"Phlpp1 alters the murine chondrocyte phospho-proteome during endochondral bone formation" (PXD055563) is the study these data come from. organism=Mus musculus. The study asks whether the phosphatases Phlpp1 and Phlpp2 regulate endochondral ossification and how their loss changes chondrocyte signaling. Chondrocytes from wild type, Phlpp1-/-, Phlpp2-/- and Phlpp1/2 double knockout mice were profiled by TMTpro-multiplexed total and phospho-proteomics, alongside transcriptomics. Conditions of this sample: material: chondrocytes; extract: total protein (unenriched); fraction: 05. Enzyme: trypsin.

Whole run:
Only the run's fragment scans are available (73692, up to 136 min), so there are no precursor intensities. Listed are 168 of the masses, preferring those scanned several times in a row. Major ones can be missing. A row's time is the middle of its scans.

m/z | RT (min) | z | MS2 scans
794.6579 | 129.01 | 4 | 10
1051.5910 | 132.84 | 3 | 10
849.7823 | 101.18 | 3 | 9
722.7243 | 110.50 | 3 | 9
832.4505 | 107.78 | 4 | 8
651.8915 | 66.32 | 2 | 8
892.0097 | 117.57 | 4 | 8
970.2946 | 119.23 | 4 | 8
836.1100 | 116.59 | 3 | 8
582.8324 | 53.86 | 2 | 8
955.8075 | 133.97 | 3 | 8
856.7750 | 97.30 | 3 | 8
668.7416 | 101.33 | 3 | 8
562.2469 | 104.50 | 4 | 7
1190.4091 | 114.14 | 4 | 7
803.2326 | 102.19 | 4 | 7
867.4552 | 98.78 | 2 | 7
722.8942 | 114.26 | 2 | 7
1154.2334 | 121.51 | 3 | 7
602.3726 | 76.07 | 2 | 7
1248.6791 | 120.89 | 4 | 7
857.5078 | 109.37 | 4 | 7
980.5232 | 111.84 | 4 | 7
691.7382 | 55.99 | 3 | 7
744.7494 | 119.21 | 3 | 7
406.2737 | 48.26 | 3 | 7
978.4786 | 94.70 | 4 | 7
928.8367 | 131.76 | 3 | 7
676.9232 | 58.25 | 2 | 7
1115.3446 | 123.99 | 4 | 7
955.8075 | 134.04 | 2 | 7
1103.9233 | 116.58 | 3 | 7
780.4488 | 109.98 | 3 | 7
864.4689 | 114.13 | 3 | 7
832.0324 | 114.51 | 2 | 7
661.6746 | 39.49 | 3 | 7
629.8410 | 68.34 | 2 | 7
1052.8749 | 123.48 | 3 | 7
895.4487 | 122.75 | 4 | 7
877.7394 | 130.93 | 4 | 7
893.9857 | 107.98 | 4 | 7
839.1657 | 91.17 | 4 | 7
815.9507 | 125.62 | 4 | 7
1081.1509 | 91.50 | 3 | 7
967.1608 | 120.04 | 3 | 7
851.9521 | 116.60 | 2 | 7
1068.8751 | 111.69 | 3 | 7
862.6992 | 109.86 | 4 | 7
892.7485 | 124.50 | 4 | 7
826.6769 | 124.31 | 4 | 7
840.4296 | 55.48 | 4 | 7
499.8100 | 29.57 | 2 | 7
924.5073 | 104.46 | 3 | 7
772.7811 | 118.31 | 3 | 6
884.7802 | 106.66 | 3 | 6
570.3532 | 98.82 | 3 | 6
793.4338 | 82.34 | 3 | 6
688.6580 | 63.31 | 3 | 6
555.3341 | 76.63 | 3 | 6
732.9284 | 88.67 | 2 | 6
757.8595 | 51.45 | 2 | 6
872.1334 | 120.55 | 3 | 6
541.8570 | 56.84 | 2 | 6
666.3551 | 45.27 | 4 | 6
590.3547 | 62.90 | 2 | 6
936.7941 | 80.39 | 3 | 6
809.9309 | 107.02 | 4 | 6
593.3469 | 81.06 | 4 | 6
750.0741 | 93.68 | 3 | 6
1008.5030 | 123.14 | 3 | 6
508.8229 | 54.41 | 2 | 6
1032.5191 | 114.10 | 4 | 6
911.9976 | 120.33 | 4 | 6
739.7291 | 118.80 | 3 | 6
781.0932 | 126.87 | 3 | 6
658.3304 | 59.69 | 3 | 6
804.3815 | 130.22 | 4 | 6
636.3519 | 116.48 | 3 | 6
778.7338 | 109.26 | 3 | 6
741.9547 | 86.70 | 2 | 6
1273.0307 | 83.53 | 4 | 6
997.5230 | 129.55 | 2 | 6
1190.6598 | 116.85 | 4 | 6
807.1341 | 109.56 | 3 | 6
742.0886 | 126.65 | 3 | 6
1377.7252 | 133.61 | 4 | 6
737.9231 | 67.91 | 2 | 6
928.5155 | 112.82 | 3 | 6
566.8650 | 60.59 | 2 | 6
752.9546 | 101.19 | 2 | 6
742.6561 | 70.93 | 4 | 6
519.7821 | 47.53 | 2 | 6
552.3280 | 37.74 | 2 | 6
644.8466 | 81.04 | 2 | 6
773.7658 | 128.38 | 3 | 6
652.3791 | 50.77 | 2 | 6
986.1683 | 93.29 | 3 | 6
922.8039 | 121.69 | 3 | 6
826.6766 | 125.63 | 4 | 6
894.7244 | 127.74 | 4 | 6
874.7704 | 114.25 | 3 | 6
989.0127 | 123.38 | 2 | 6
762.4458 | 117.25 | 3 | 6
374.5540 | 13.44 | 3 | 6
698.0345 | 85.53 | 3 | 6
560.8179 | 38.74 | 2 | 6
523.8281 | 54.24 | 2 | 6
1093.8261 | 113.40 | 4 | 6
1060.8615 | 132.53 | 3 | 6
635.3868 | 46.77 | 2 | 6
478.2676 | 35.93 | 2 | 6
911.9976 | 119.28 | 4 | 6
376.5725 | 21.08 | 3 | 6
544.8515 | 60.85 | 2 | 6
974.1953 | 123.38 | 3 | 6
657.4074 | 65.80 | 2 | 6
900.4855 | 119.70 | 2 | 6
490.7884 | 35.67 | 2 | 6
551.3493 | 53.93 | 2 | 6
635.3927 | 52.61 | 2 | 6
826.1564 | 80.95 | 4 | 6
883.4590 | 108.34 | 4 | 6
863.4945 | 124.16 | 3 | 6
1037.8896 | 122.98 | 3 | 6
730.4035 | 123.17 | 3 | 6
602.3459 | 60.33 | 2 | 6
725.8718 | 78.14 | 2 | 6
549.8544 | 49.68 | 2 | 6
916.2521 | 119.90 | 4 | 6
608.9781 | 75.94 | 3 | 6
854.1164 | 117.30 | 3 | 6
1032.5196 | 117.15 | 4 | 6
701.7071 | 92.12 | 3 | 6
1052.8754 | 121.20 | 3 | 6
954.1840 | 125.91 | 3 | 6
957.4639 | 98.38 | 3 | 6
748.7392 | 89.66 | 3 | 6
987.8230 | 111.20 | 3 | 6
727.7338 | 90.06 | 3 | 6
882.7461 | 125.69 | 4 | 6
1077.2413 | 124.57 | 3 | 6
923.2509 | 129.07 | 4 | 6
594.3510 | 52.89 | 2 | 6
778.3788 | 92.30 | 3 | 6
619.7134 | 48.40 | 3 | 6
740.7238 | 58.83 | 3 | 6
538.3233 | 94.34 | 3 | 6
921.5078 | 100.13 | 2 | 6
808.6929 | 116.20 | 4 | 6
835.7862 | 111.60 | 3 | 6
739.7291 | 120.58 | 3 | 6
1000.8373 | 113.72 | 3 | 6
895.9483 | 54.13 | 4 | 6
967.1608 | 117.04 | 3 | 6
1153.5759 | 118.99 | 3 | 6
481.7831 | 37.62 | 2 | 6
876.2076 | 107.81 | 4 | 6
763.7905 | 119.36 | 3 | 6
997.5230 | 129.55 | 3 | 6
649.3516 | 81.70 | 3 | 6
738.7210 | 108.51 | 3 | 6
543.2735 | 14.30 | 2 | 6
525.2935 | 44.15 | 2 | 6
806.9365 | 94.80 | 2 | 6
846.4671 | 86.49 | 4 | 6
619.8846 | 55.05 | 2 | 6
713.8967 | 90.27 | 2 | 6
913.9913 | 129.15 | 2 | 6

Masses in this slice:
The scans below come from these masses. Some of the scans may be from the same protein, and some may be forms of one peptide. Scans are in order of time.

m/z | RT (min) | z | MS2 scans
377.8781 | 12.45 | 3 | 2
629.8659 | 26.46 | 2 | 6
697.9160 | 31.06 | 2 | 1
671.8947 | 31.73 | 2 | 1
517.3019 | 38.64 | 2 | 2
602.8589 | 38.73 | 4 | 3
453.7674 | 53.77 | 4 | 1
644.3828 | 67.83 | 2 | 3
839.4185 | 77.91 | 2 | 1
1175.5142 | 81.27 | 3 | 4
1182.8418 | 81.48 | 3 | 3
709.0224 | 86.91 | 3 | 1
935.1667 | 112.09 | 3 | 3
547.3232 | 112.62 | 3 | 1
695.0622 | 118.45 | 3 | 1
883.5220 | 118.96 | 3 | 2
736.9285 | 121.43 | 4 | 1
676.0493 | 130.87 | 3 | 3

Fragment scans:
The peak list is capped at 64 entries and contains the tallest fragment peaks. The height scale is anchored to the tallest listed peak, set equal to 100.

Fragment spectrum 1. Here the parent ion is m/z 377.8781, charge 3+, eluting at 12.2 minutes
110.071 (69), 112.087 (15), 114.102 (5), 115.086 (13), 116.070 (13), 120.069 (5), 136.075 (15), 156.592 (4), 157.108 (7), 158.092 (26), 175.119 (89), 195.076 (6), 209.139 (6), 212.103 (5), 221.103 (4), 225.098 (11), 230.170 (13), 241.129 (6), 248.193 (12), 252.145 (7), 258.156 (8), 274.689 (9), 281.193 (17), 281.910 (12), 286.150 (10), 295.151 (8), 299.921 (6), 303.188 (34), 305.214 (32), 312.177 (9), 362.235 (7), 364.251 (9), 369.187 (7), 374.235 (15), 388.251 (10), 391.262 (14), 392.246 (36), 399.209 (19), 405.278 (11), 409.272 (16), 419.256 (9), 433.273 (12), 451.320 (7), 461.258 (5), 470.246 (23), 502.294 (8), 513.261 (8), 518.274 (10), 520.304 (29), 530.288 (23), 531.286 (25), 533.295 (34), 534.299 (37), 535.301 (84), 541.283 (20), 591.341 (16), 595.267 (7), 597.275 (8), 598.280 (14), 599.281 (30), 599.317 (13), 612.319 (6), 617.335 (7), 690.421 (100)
Fragment assignments:
imm(H): 110.071
imm(R-NH3): 112.087
y2^2+: 156.592
y1-H2O: 157.108
y1-NH3: 158.092
y1: 175.119
y2-NH3: 295.151
intact tag: 305.214
y2: 312.177
a1: 364.251
b1: 392.246
y3: 399.209
y4: 470.246
b3-H2O: 502.294
b3: 520.304
y5: 541.283
b4: 591.341
y6: 612.319
Candidate: (+304.21)-SAGAAASHR (high)
From: Probable phospholipid-transporting ATPase IIB (Atp9b, P98195)

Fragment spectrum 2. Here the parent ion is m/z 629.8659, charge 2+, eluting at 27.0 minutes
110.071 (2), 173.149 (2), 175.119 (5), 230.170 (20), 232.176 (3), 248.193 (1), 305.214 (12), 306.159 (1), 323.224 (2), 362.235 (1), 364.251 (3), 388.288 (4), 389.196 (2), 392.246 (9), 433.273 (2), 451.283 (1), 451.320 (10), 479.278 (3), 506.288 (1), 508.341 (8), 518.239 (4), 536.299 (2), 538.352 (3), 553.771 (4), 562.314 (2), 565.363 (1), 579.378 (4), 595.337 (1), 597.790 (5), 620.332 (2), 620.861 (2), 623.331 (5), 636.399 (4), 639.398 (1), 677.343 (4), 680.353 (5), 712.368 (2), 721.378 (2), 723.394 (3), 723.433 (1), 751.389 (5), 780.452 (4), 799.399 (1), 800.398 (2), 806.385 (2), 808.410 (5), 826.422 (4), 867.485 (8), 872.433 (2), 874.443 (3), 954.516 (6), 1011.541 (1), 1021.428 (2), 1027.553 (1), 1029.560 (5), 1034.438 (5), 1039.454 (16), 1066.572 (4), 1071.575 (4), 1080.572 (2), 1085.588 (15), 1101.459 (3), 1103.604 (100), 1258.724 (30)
Fragment assignments:
intact tag: 305.214
a1: 364.251
b1: 392.246
a2: 451.283
y1: 451.320
b2: 479.278
b3: 536.299
y2: 565.363
a4: 595.337
prec-H2O^2+: 620.861
b4: 623.331
y3: 636.399
y4: 723.433
y5: 780.452
b6: 808.410
y6: 867.485
prec: 1258.724
Candidate: (+304.21)-SSGSANK(+304.21) (high)
From: Ral GTPase activating protein, alpha subunit 1 (Ralgapa1, A0A2I3BRX9)

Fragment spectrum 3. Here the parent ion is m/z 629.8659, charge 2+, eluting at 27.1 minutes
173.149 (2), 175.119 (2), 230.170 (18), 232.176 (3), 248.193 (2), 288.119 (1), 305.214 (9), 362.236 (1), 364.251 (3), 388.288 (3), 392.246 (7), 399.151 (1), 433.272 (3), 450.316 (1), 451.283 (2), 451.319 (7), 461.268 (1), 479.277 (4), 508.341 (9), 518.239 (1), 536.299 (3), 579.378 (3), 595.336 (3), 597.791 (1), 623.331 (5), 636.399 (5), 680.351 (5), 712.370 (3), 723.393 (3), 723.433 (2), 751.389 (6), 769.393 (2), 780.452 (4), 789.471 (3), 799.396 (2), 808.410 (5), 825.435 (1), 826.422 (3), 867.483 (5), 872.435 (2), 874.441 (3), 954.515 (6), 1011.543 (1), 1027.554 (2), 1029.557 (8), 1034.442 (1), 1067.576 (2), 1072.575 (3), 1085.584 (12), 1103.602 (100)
The same precursor as scan 2 and at about the same time. The peaks in common include that scan's b3, b4, b6, y1, y3, y4, y5 and y6.
Fragment assignments:
intact tag: 305.214
a1: 364.251
b1: 392.246
a2: 451.283
y1: 451.319
b2-H2O: 461.268
b2: 479.277
b3: 536.299
a4: 595.336
b4: 623.331
y3: 636.399
y4: 723.433
y5: 780.452
b6: 808.410
y6: 867.483
Candidate: (+304.21)-SSGSANK(+304.21) (high)
From: Ral GTPase activating protein, alpha subunit 1 (Ralgapa1, A0A2I3BRX9)

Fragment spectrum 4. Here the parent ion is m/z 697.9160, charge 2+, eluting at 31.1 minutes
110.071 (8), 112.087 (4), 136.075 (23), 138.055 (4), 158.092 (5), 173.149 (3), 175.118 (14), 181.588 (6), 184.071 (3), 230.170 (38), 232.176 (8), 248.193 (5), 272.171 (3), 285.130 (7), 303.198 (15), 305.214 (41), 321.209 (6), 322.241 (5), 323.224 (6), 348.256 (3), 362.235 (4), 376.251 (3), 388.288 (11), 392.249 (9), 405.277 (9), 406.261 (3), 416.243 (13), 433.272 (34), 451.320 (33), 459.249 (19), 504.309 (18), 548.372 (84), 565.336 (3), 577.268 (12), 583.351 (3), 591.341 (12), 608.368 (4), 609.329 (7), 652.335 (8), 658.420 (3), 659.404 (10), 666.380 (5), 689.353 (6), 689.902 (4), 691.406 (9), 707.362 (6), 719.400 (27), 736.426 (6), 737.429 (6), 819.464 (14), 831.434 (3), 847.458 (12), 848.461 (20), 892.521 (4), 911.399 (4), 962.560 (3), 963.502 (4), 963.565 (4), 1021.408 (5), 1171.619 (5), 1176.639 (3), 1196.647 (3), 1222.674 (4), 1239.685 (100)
Fragment assignments:
intact tag: 305.214
a1: 405.277
b1: 433.272
y1: 451.320
b2: 504.309
y2: 548.372
b3: 591.341
y3-H2O: 658.420
y3-NH3: 659.404
a4: 691.406
b4: 719.400
a5: 819.464
b5: 847.458
y6: 962.560
Candidate: (+304.21)-QASQQPK(+304.21) (high)
From: DNA polymerase delta subunit 3 (Pold3, Q9EQ28)

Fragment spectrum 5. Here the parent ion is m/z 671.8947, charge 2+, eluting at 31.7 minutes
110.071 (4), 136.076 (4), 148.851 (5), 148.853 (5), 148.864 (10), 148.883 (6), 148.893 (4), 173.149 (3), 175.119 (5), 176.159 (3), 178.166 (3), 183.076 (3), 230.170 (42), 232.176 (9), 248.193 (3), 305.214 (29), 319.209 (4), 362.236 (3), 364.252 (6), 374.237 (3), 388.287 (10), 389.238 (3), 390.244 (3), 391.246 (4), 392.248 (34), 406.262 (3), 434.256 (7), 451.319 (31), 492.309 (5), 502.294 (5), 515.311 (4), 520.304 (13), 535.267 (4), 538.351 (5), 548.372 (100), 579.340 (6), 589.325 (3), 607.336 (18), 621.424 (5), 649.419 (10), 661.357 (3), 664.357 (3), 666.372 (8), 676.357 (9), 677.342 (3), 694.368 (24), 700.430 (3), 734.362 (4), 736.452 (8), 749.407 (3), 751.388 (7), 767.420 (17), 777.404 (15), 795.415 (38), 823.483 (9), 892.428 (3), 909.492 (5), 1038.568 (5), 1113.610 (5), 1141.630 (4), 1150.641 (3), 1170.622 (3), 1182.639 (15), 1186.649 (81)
Fragment assignments:
intact tag: 305.214
a1: 364.252
b1: 392.248
y1: 451.319
a2: 492.309
b2-H2O: 502.294
b2: 520.304
y2: 548.372
a3: 579.340
b3-H2O: 589.325
b3: 607.336
y3: 649.419
a4: 666.372
b4-H2O: 676.357
b4-NH3: 677.342
b4: 694.368
y4: 736.452
a5: 767.420
b5-H2O: 777.404
b5: 795.415
y5: 823.483
Candidate: (+304.21)-SQSSTPK(+304.21) (high)
From: Probable phospholipid-transporting ATPase IIB (Atp9b, P98195)

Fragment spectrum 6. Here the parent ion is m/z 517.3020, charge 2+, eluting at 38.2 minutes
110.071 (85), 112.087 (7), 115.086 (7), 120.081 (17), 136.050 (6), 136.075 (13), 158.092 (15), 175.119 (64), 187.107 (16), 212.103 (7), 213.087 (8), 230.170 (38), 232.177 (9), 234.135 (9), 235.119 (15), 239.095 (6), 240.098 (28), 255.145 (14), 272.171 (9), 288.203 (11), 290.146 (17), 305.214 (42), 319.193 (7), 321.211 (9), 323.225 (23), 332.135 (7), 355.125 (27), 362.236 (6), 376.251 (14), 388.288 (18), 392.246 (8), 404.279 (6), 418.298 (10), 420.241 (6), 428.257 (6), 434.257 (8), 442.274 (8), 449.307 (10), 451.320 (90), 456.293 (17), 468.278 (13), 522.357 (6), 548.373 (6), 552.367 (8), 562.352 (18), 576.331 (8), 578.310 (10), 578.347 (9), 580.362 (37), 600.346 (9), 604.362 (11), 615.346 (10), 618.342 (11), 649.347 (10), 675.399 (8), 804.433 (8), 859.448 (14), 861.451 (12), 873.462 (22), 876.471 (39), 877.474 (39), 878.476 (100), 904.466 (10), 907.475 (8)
Fragment assignments:
imm(R-NH3): 112.087
y1-NH3: 158.092
y1: 175.119
y2: 288.203
intact tag: 305.214
b1: 392.246
y4: 456.293
b3: 578.310
b4: 649.347
Candidate: (+304.21)-SEGAPIR (low)
From: Myosin XVB (Myo15b, I7HPW8), if the peptide is right

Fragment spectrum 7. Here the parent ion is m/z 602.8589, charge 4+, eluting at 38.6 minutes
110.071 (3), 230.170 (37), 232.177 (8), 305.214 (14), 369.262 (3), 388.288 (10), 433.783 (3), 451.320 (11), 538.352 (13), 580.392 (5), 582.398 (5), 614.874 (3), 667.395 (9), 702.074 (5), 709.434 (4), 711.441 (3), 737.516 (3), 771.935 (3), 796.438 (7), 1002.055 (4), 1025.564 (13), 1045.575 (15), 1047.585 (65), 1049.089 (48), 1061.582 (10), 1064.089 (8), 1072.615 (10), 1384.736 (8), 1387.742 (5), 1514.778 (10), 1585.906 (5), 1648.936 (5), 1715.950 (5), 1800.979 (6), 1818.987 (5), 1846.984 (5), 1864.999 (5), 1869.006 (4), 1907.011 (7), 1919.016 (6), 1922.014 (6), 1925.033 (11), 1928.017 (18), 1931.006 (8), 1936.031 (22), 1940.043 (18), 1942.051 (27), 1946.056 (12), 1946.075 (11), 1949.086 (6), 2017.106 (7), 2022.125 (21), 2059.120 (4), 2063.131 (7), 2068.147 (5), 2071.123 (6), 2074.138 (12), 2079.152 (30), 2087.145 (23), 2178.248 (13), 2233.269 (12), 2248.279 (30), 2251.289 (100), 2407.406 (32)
Fragment assignments:
intact tag: 305.214
b1^2+: 369.262
b2^2+: 433.783
y1: 451.320
y2: 538.352
y5^2+: 614.874
y3: 667.395
b1: 737.516
y8^2+: 771.935
y4: 796.438
Candidate: (+304.21)-K(+304.21)EGQEK(+304.21)EESK(+304.21) (fairly high)
From: 26S proteasome non-ATPase regulatory subunit 7 (Psmd7, P26516)

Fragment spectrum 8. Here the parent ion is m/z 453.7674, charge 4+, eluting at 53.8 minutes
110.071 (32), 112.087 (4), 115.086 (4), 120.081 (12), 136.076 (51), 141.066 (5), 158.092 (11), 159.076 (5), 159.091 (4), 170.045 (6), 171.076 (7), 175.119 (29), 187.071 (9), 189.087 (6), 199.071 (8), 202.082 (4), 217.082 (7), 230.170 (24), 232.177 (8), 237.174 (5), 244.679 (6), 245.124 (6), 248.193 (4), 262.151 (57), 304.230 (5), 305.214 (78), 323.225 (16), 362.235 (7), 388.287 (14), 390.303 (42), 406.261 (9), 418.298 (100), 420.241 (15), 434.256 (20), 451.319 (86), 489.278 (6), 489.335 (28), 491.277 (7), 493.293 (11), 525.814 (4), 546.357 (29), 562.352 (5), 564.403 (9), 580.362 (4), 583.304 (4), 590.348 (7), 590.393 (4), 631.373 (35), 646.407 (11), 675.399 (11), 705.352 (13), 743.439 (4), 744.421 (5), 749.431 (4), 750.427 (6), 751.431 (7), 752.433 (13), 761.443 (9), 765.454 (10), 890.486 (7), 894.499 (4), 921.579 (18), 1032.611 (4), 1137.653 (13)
Fragment assignments:
imm(R-NH3): 112.087
intact tag: 305.214
a1: 390.303
b1: 418.298
y1: 451.319
b2: 489.335
y6^2+: 525.814
b3: 546.357
y2-NH3: 590.393
b4: 675.399
b5-H2O: 744.421
y5: 921.579
y6-H2O: 1032.611
y7: 1137.653
Candidate: (+304.21)-LAGESESNLRK(+304.21) (high)
From: Transitional endoplasmic reticulum ATPase (Vcp, Q01853)

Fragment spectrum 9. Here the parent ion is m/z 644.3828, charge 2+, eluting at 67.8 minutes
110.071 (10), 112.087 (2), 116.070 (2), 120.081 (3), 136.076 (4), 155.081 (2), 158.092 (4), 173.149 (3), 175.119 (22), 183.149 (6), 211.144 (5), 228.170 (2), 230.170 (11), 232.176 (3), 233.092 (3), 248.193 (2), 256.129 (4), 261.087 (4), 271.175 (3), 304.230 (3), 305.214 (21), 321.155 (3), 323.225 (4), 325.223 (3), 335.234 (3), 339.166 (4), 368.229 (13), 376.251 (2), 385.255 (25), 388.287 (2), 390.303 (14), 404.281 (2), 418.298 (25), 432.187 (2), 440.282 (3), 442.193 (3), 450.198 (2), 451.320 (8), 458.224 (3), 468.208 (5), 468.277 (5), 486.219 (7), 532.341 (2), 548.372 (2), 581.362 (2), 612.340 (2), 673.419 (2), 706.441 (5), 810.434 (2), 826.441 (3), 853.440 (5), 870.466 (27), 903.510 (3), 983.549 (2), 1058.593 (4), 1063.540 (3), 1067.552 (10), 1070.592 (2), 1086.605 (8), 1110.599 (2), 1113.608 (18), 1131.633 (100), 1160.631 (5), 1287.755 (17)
Fragment assignments:
imm(R-NH3): 112.087
y1-NH3: 158.092
y1: 175.119
internal PGT: 256.129
y2-NH3: 271.175
intact tag: 305.214
y3-NH3: 368.229
y3: 385.255
a1: 390.303
b1: 418.298
internal PGTTE: 486.219
b4: 673.419
y8-NH3: 853.440
y8: 870.466
b6: 903.510
prec: 1287.755
Candidate: (+304.21)-LPGTTEPLR (high)
From: Protein KTI12 homolog (Kti12, Q9D1R2)

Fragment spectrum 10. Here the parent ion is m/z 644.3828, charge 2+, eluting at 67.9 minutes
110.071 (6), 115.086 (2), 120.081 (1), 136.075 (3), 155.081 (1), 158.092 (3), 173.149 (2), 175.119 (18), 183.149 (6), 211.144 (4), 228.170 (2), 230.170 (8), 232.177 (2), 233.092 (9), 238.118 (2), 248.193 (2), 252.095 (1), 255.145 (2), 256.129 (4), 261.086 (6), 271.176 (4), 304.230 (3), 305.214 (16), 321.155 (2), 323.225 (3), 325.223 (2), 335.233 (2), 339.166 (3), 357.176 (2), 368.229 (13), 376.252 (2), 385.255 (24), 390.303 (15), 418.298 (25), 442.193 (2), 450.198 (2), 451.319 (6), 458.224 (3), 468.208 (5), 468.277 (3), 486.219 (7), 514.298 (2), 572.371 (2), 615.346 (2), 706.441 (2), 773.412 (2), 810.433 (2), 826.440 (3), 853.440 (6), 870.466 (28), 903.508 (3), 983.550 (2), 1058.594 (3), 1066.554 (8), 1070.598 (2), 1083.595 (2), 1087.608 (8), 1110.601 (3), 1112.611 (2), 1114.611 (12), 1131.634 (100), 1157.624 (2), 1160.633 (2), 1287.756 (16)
The same precursor as scan 9 and at about the same time. The peaks in common include that scan's b1, b6, y1, y3 and y8.
Fragment assignments:
y1-NH3: 158.092
y1: 175.119
internal PGT-H2O: 238.118
internal PGT: 256.129
y2-NH3: 271.176
intact tag: 305.214
internal PGTT: 357.176
y3-NH3: 368.229
y3: 385.255
a1: 390.303
b1: 418.298
internal PGTTE: 486.219
y4: 514.298
b3: 572.371
y5: 615.346
y7: 773.412
y8-NH3: 853.440
y8: 870.466
b6: 903.508
prec: 1287.756
Candidate: (+304.21)-LPGTTEPLR (high)
From: Protein KTI12 homolog (Kti12, Q9D1R2)

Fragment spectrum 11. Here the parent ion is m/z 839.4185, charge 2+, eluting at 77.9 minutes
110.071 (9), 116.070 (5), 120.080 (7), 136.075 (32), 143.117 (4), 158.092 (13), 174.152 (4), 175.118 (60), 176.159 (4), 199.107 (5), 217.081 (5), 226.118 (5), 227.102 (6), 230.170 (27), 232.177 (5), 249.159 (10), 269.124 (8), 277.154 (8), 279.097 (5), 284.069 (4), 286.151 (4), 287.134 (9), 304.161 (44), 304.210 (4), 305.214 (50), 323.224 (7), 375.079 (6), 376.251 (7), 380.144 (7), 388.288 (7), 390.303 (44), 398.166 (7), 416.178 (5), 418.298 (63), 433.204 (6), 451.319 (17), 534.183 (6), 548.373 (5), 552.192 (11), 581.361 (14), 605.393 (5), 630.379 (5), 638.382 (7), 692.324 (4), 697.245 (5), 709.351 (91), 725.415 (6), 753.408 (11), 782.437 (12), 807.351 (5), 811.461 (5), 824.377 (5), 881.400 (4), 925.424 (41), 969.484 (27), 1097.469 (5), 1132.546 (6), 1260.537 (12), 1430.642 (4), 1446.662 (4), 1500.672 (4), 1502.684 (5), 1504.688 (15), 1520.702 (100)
Fragment assignments:
imm(Y): 136.075
y1-NH3: 158.092
y1: 175.118
internal DT: 217.081
internal YL-CO: 249.159
internal YL: 277.154
internal DY: 279.097
y2-H2O: 286.151
y2-NH3: 287.134
y2: 304.161
intact tag: 305.214
internal TDY: 380.144
a1: 390.303
y3-NH3: 416.178
b1: 418.298
y3: 433.204
b2: 581.361
b3: 638.382
y5-NH3: 692.324
y5: 709.351
a4: 725.415
b4: 753.408
y6-NH3: 807.351
y6: 824.377
y7: 925.424
b6: 969.484
y9: 1097.469
b7: 1132.546
y10: 1260.537
Candidate: (+304.21)-LYGDTDYLEER (high)
From: CTP synthase 1 (Ctps1, P70698)

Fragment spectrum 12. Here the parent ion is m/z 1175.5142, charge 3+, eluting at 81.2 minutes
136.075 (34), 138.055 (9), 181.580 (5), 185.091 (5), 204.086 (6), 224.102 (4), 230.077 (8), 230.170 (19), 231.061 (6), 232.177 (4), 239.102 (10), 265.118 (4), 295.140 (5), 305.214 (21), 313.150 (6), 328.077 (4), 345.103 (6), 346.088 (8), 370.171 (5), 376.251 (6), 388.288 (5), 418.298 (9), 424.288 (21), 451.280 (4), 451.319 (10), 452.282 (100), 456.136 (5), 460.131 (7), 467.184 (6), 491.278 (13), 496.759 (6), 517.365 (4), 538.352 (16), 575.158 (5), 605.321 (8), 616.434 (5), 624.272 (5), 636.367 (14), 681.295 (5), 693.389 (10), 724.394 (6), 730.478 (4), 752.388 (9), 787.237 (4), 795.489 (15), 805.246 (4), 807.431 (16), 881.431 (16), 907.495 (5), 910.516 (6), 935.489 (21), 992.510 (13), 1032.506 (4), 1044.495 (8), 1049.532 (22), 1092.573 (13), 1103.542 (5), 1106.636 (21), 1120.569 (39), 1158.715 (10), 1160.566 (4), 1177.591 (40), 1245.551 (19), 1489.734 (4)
Fragment assignments:
imm(Y): 136.075
internal PS: 185.091
internal DN: 230.077
internal DD: 231.061
y2: 239.102
internal YT: 265.118
internal PSQ-H2O: 295.140
intact tag: 305.214
internal PSQ: 313.150
internal DND: 345.103
internal DDD: 346.088
internal GPSQ: 370.171
a1: 424.288
b1: 452.282
internal DNDD: 460.131
b3: 636.367
b4: 693.389
b5: 807.431
a6: 907.495
b6: 935.489
b7: 992.510
b8-NH3: 1032.506
b8: 1049.532
a9: 1092.573
b9-NH3: 1103.542
b9: 1120.569
b10-NH3: 1160.566
b10: 1177.591
b13: 1489.734
Candidate: (+304.21)-FPSGNQGGAGPSQGSGGGTGGSVYTEDNDDDLYG (fairly high)
From: Transitional endoplasmic reticulum ATPase (Vcp, Q01853)

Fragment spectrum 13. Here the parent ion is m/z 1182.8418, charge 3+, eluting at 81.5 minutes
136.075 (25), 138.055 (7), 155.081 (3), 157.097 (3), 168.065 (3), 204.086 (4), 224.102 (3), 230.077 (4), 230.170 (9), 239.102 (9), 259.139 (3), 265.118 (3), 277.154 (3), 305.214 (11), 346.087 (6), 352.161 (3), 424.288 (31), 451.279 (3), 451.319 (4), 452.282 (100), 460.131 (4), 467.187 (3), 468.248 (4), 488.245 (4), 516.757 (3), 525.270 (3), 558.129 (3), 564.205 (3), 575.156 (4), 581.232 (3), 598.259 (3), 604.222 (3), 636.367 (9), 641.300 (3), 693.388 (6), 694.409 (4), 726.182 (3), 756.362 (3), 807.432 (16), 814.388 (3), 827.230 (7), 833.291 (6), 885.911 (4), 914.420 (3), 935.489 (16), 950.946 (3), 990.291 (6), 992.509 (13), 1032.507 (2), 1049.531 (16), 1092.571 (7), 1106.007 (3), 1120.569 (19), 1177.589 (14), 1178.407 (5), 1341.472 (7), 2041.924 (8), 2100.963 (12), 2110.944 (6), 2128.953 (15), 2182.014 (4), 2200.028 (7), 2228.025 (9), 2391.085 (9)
Fragment assignments:
imm(Y): 136.075
internal GP: 155.081
internal DN: 230.077
y2: 239.102
internal YT: 265.118
internal LY: 277.154
intact tag: 305.214
a1: 424.288
b1: 452.282
y5: 604.222
b3: 636.367
b4: 693.388
b5: 807.432
y7: 833.291
b6: 935.489
b7: 992.509
b8-NH3: 1032.507
b8: 1049.531
a9: 1092.571
b9: 1120.569
b10: 1177.589
y10: 1178.407
y11: 1341.472
Candidate: (+304.21)-FPSGNQGGAGPSQGSGGGTGGSVYTEDNDDDLYG + a sodium ion in place of a proton (+21.982 Da) (site open) (low)
From: Transitional endoplasmic reticulum ATPase (Vcp, Q01853), if the peptide is right

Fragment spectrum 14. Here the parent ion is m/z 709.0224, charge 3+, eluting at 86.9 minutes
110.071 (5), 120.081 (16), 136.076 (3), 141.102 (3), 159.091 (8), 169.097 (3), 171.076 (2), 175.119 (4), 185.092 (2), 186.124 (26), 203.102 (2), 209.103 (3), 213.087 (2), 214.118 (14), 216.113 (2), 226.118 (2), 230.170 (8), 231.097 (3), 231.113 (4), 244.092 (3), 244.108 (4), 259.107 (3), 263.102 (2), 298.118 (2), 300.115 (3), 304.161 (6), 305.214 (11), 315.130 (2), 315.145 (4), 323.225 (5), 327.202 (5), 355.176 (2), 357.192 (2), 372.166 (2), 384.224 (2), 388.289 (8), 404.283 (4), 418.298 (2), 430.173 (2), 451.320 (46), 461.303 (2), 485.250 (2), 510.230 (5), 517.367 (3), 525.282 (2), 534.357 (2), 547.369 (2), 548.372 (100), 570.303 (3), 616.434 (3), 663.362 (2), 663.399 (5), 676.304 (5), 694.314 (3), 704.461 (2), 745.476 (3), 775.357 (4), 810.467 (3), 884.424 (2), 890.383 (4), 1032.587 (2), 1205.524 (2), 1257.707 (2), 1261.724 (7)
Fragment assignments:
imm(F): 120.081
imm(W): 159.091
internal DP-CO: 185.092
a2: 186.124
internal TE-CO: 203.102
internal DP: 213.087
b2: 214.118
internal GW-CO: 216.113
internal TE: 231.097
internal QD: 244.092
internal GW: 244.108
internal FD: 263.102
intact tag: 305.214
internal QDA: 315.130
internal WQ: 315.145
b3: 327.202
internal LGW: 357.192
internal GWQ: 372.166
b4: 384.224
internal WQD: 430.173
y1: 451.320
internal LGWQ: 485.250
y2: 548.372
b5: 570.303
y3: 663.399
y4: 810.467
b8: 884.424
Candidate: NVLGWQDANSTEFDPK(+304.21) (high)
From: CTP synthase 1 (Ctps1, P70698)

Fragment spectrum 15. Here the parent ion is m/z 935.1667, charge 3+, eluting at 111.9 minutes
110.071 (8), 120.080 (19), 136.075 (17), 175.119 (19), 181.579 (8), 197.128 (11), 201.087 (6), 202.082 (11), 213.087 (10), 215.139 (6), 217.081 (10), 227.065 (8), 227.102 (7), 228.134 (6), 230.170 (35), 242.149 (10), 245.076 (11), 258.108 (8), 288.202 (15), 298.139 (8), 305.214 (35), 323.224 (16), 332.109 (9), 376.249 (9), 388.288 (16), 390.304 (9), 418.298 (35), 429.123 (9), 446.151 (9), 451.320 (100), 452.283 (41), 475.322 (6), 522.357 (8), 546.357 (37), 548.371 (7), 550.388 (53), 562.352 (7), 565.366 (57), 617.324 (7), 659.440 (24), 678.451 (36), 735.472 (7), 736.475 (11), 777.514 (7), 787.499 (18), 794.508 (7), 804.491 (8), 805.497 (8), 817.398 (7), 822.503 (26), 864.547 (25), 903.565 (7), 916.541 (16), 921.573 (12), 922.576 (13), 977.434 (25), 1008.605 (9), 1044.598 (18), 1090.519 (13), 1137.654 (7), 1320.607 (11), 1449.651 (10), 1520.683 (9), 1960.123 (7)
Fragment assignments:
imm(F): 120.080
intact tag: 305.214
internal SED: 332.109
internal SEDN: 446.151
y1: 451.320
b1: 452.283
y2: 550.388
b2: 565.366
b3: 678.451
b4: 735.472
y4: 777.514
a5: 794.508
b5-H2O: 804.491
b5-H2O M+1: 805.497
b5: 822.503
y5: 864.547
b6-H2O: 903.565
b6: 921.573
b6 M+1: 922.576
b7: 1008.605
b8: 1137.654
Candidate: (+304.21)-FIIGSVSEDNSEDEISNLVK(+304.21) (high)
From: Acetyl-CoA carboxylase 1 (Acaca, Q5SWU9)

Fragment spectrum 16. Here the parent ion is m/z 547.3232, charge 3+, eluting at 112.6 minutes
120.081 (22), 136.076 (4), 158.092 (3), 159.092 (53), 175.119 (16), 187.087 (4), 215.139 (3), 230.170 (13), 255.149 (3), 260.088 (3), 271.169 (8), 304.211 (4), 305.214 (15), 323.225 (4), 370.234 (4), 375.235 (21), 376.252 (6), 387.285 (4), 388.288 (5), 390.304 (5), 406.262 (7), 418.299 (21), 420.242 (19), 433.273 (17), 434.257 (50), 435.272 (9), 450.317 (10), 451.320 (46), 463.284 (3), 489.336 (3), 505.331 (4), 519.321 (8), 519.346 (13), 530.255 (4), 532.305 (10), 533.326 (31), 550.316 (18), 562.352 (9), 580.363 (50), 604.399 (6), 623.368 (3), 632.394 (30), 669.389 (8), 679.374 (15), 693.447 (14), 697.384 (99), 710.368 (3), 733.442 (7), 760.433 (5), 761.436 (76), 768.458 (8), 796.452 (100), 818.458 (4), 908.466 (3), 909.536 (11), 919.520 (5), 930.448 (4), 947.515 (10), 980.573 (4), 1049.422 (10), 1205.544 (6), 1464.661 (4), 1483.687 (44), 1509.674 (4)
Fragment assignments:
imm(W): 159.092
intact tag: 305.214
b1: 420.242
y1: 451.320
a2: 505.331
b2: 533.326
y2-H2O: 562.352
y2: 580.363
a3: 604.399
b3: 632.394
y3: 693.447
a4: 733.442
b4: 761.436
a5: 919.520
b5: 947.515
Candidate: (+304.21)-DLVEWLEK(+304.21) (high)
From: Acetyl-CoA carboxylase 1 (Acaca, Q5SWU9)

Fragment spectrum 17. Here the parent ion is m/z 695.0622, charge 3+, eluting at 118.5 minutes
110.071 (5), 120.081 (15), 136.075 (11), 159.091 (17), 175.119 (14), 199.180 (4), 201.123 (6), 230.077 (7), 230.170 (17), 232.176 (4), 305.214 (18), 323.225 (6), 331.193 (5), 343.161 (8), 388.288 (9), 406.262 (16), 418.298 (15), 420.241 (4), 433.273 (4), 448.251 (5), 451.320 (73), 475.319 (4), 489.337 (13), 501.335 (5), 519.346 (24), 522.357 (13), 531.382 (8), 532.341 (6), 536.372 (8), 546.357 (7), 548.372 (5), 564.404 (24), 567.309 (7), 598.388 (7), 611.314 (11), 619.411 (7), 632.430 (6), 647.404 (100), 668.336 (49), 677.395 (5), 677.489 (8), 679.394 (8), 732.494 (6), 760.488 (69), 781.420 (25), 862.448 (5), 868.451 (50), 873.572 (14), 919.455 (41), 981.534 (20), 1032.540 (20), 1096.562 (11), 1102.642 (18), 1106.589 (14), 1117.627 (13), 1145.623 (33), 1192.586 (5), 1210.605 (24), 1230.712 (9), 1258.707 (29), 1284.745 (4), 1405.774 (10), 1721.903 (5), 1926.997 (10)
Fragment assignments:
imm(Y): 136.075
y1: 175.119
internal LS: 201.123
internal ND: 230.077
intact tag: 305.214
internal LND: 343.161
b1: 406.262
y4: 448.251
b2-H2O: 501.335
b2: 519.346
y5: 611.314
a3: 619.411
b3: 647.404
y6: 668.336
a4: 732.494
b4: 760.488
y7: 781.420
y8: 868.451
b5: 873.572
y9: 981.534
y10: 1096.562
b7: 1102.642
y11-H2O: 1192.586
y11: 1210.605
b9-H2O: 1284.745
Candidate: (+304.21)-TLQLLNDLSIGYSSVR (high)
From: Exportin-7 (Xpo7, Q9EPK7)
Probable second peptide in the scan: (+304.21)-RDNNDLLLFILK(+304.21)/3 at m/z 694.76, with y1 451.320, y2 564.404, y3 677.489, b5 919.455, b6 1032.540, b7 1145.623, b8 1258.707, b9 1405.774

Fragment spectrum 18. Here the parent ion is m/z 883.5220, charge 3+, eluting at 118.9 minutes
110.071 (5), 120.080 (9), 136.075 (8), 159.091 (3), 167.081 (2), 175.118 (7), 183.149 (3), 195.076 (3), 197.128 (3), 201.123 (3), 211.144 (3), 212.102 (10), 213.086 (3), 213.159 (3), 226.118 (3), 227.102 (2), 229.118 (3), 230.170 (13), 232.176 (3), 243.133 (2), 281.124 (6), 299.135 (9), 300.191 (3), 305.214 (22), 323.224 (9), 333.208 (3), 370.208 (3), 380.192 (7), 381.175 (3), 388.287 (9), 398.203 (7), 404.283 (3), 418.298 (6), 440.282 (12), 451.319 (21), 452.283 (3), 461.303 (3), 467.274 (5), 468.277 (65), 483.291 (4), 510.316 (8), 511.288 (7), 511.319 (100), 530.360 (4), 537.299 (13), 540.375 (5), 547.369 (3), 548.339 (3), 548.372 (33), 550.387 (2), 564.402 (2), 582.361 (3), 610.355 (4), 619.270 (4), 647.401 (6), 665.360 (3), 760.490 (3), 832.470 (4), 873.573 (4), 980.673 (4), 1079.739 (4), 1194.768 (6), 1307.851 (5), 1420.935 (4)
Fragment assignments:
imm(Y): 136.075
internal PNS-H2O: 281.124
internal PNS: 299.135
internal SVL: 300.191
intact tag: 305.214
internal PNSV: 398.203
a1: 440.282
y1: 451.319
b1: 468.277
internal PNSVL: 511.288
y2-H2O: 530.360
y4^2+: 540.375
y2: 548.372
internal PNSVLV: 610.355
b2: 619.270
internal DVK(+304.21): 647.401
internal IDVK(+304.21): 760.490
y3: 980.673
y4: 1079.739
y5: 1194.768
y6: 1307.851
y7: 1420.935
Candidate: (+304.21)-YC(+47.98)PNSVLVIIDVK(+304.21)PK(+304.21) (fairly high)
From: 26S proteasome non-ATPase regulatory subunit 7 (Psmd7, P26516)

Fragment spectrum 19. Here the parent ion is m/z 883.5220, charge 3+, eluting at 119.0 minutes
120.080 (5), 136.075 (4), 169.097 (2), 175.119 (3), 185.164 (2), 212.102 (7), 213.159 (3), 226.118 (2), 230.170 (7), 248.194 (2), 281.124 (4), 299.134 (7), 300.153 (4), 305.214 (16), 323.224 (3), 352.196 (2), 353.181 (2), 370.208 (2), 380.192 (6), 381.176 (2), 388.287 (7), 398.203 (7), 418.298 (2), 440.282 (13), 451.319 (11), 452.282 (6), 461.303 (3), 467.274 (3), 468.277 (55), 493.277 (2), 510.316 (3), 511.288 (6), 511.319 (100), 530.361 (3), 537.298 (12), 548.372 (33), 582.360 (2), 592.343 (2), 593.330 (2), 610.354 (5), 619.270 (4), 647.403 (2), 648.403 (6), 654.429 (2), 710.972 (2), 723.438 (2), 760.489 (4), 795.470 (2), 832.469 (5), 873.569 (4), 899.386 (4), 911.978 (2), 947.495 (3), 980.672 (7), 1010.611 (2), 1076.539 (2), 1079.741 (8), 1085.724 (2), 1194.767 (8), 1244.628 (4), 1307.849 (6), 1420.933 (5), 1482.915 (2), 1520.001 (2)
The same precursor as scan 18 and at about the same time. The peaks in common include that scan's b2, y1, y2, y3, y4, y5, y6 and y7.
Fragment assignments:
imm(Y): 136.075
internal PNS-H2O: 281.124
internal PNS: 299.134
intact tag: 305.214
internal PNSV: 398.203
a1: 440.282
y1: 451.319
b1: 468.277
internal PNSVL: 511.288
y2-H2O: 530.361
y2: 548.372
internal PNSVLV: 610.354
b2: 619.270
internal DVK(+304.21): 647.403
y6^2+: 654.429
y7^2+: 710.972
internal IDVK(+304.21): 760.489
b5-H2O: 899.386
y3: 980.672
y4: 1079.741
y5: 1194.767
y6: 1307.849
y7: 1420.933
y8: 1520.001
Candidate: (+304.21)-YC(+47.98)PNSVLVIIDVK(+304.21)PK(+304.21) (fairly high)
From: 26S proteasome non-ATPase regulatory subunit 7 (Psmd7, P26516)

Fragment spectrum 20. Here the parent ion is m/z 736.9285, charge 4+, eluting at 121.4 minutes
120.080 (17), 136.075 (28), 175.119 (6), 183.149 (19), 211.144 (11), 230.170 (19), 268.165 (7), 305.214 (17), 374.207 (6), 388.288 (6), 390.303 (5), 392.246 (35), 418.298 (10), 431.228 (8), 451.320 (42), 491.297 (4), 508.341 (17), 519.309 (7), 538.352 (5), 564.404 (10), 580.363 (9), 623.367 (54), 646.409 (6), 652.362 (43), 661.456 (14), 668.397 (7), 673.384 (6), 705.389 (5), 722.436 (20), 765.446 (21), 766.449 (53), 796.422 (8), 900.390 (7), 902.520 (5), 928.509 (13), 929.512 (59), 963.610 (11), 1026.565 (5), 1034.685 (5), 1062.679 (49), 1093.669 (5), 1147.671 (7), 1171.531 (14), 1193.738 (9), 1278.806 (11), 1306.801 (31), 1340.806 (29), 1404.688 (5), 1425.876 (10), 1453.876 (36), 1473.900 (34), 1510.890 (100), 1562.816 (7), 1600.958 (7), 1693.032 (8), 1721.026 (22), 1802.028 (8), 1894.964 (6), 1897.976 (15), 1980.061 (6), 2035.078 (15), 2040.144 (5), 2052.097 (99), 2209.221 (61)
Fragment assignments:
imm(F): 120.080
internal GPL: 268.165
intact tag: 305.214
y1: 451.320
y2: 508.341
b3: 963.610
a4: 1034.685
b4: 1062.679
a6: 1278.806
b6: 1306.801
a7: 1425.876
b7: 1453.876
b8: 1510.890
a10: 1693.032
b10: 1721.026
b13: 2040.144
Candidate: (+304.21)-K(+304.21)PEVPFFGPLFDGAIVNGK(+304.21) (fairly high)
From: Ral GTPase activating protein, alpha subunit 1 (Ralgapa1, A0A2I3BRX9)

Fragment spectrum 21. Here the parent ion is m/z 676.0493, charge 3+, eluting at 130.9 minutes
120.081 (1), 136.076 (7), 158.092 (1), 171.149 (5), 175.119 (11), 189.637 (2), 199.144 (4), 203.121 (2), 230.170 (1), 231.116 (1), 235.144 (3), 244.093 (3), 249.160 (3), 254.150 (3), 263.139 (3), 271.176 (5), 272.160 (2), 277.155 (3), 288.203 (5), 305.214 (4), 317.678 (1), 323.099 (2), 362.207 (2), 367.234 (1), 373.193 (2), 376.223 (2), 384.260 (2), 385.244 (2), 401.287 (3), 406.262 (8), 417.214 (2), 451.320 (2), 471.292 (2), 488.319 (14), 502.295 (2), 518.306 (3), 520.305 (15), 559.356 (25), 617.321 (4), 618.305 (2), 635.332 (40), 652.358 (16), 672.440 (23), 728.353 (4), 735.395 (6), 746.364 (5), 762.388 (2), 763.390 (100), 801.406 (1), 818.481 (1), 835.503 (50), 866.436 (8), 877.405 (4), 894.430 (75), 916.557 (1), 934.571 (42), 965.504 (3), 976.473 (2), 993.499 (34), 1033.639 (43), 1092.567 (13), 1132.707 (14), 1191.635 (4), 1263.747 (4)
Fragment assignments:
imm(Y): 136.076
y1-NH3: 158.092
internal VV-CO: 171.149
y1: 175.119
internal VV: 199.144
internal MV-CO: 203.121
internal MV: 231.116
internal VY-CO: 235.144
internal DQ: 244.093
internal YL-CO: 249.160
internal LAS-H2O: 254.150
internal VY: 263.139
y2-NH3: 271.176
internal LAS: 272.160
internal YL: 277.155
y2: 288.203
intact tag: 305.214
internal VVY: 362.207
internal VYL: 376.223
y3-NH3: 384.260
internal LASL: 385.244
y3: 401.287
b1: 406.262
y4-NH3: 471.292
y4: 488.319
b2-H2O: 502.295
b2: 520.305
y5: 559.356
b3-H2O: 617.321
b3-NH3: 618.305
b3: 635.332
y6: 672.440
a4: 735.395
b4-NH3: 746.364
b4: 763.390
y7-NH3: 818.481
y7: 835.503
a5: 866.436
b5-NH3: 877.405
b5: 894.430
y8-H2O: 916.557
y8: 934.571
a6: 965.504
b6-NH3: 976.473
b6: 993.499
y9: 1033.639
b7: 1092.567
y10: 1132.707
b8: 1191.635
y11: 1263.747
Candidate: (+304.21)-TNDQMVVVYLASLIR (high)
From: 26S proteasome non-ATPase regulatory subunit 7 (Psmd7, P26516)

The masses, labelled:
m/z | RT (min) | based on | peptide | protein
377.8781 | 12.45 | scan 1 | (+304.21)-SAGAAASHR | Atp9b
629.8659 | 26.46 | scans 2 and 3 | (+304.21)-SSGSANK(+304.21) | Ralgapa1
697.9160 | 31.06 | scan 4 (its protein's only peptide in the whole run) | (+304.21)-QASQQPK(+304.21) | Pold3 (rests on one peptide)
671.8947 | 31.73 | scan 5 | (+304.21)-SQSSTPK(+304.21) | Atp9b
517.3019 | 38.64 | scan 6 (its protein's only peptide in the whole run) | (+304.21)-SEGAPIR (uncertain) | Myo15b, if the peptide is right (rests on one peptide)
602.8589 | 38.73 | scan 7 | (+304.21)-K(+304.21)EGQEK(+304.21)EESK(+304.21) | Psmd7
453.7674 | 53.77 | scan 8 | (+304.21)-LAGESESNLRK(+304.21) | Vcp
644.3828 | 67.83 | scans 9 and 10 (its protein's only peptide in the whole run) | (+304.21)-LPGTTEPLR | Kti12 (rests on one peptide)
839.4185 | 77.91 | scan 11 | (+304.21)-LYGDTDYLEER | Ctps1
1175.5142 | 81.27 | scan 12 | (+304.21)-FPSGNQGGAGPSQGSGGGTGGSVYTEDNDDDLYG | Vcp
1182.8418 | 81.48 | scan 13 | (+304.21)-FPSGNQGGAGPSQGSGGGTGGSVYTEDNDDDLYG + a sodium ion in place of a proton (+21.982 Da) (site open) (only a guess) | Vcp, if the peptide is right
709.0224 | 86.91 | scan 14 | NVLGWQDANSTEFDPK(+304.21) | Ctps1
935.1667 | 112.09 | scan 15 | (+304.21)-FIIGSVSEDNSEDEISNLVK(+304.21) | Acaca
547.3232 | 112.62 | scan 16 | (+304.21)-DLVEWLEK(+304.21) | Acaca
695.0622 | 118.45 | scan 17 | (+304.21)-TLQLLNDLSIGYSSVR | Xpo7
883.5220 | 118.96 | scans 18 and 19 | (+304.21)-YC(+47.98)PNSVLVIIDVK(+304.21)PK(+304.21) | Psmd7
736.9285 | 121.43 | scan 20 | (+304.21)-K(+304.21)PEVPFFGPLFDGAIVNGK(+304.21) | Ralgapa1
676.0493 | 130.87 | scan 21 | (+304.21)-TNDQMVVVYLASLIR | Psmd7

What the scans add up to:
- Scans 1 and 5: 2 peptides of Probable phospholipid-transporting ATPase IIB (Atp9b, P98195). These scans cover residues 12-20 and 525-531 of its 1146 residues.
- Scans 2, 3 and 20: 2 peptides of Ral GTPase activating protein, alpha subunit 1 (Ralgapa1, A0A2I3BRX9). These scans cover residues 2403-2421 and 2531-2537 of its 2538 residues.
- Scans 7, 18, 19 and 21: 3 peptides of 26S proteasome non-ATPase regulatory subunit 7 (Psmd7, P26516). These scans cover residues 115-129, 253-267 and 288-297 of its 321 residues.
- Scans 8 and 12: 2 peptides of Transitional endoplasmic reticulum ATPase (Vcp, Q01853). These scans cover residues 278-288 and 773-806 of its 806 residues. Scan 13 may belong here too.
- Scans 11 and 14: 2 peptides of CTP synthase 1 (Ctps1, P70698). These scans cover residues 412-427 and 467-477 of its 591 residues.
- Scans 15 and 16: 2 peptides of Acetyl-CoA carboxylase 1 (Acaca, Q5SWU9). These scans cover residues 19-38 and 2268-2275 of its 2345 residues.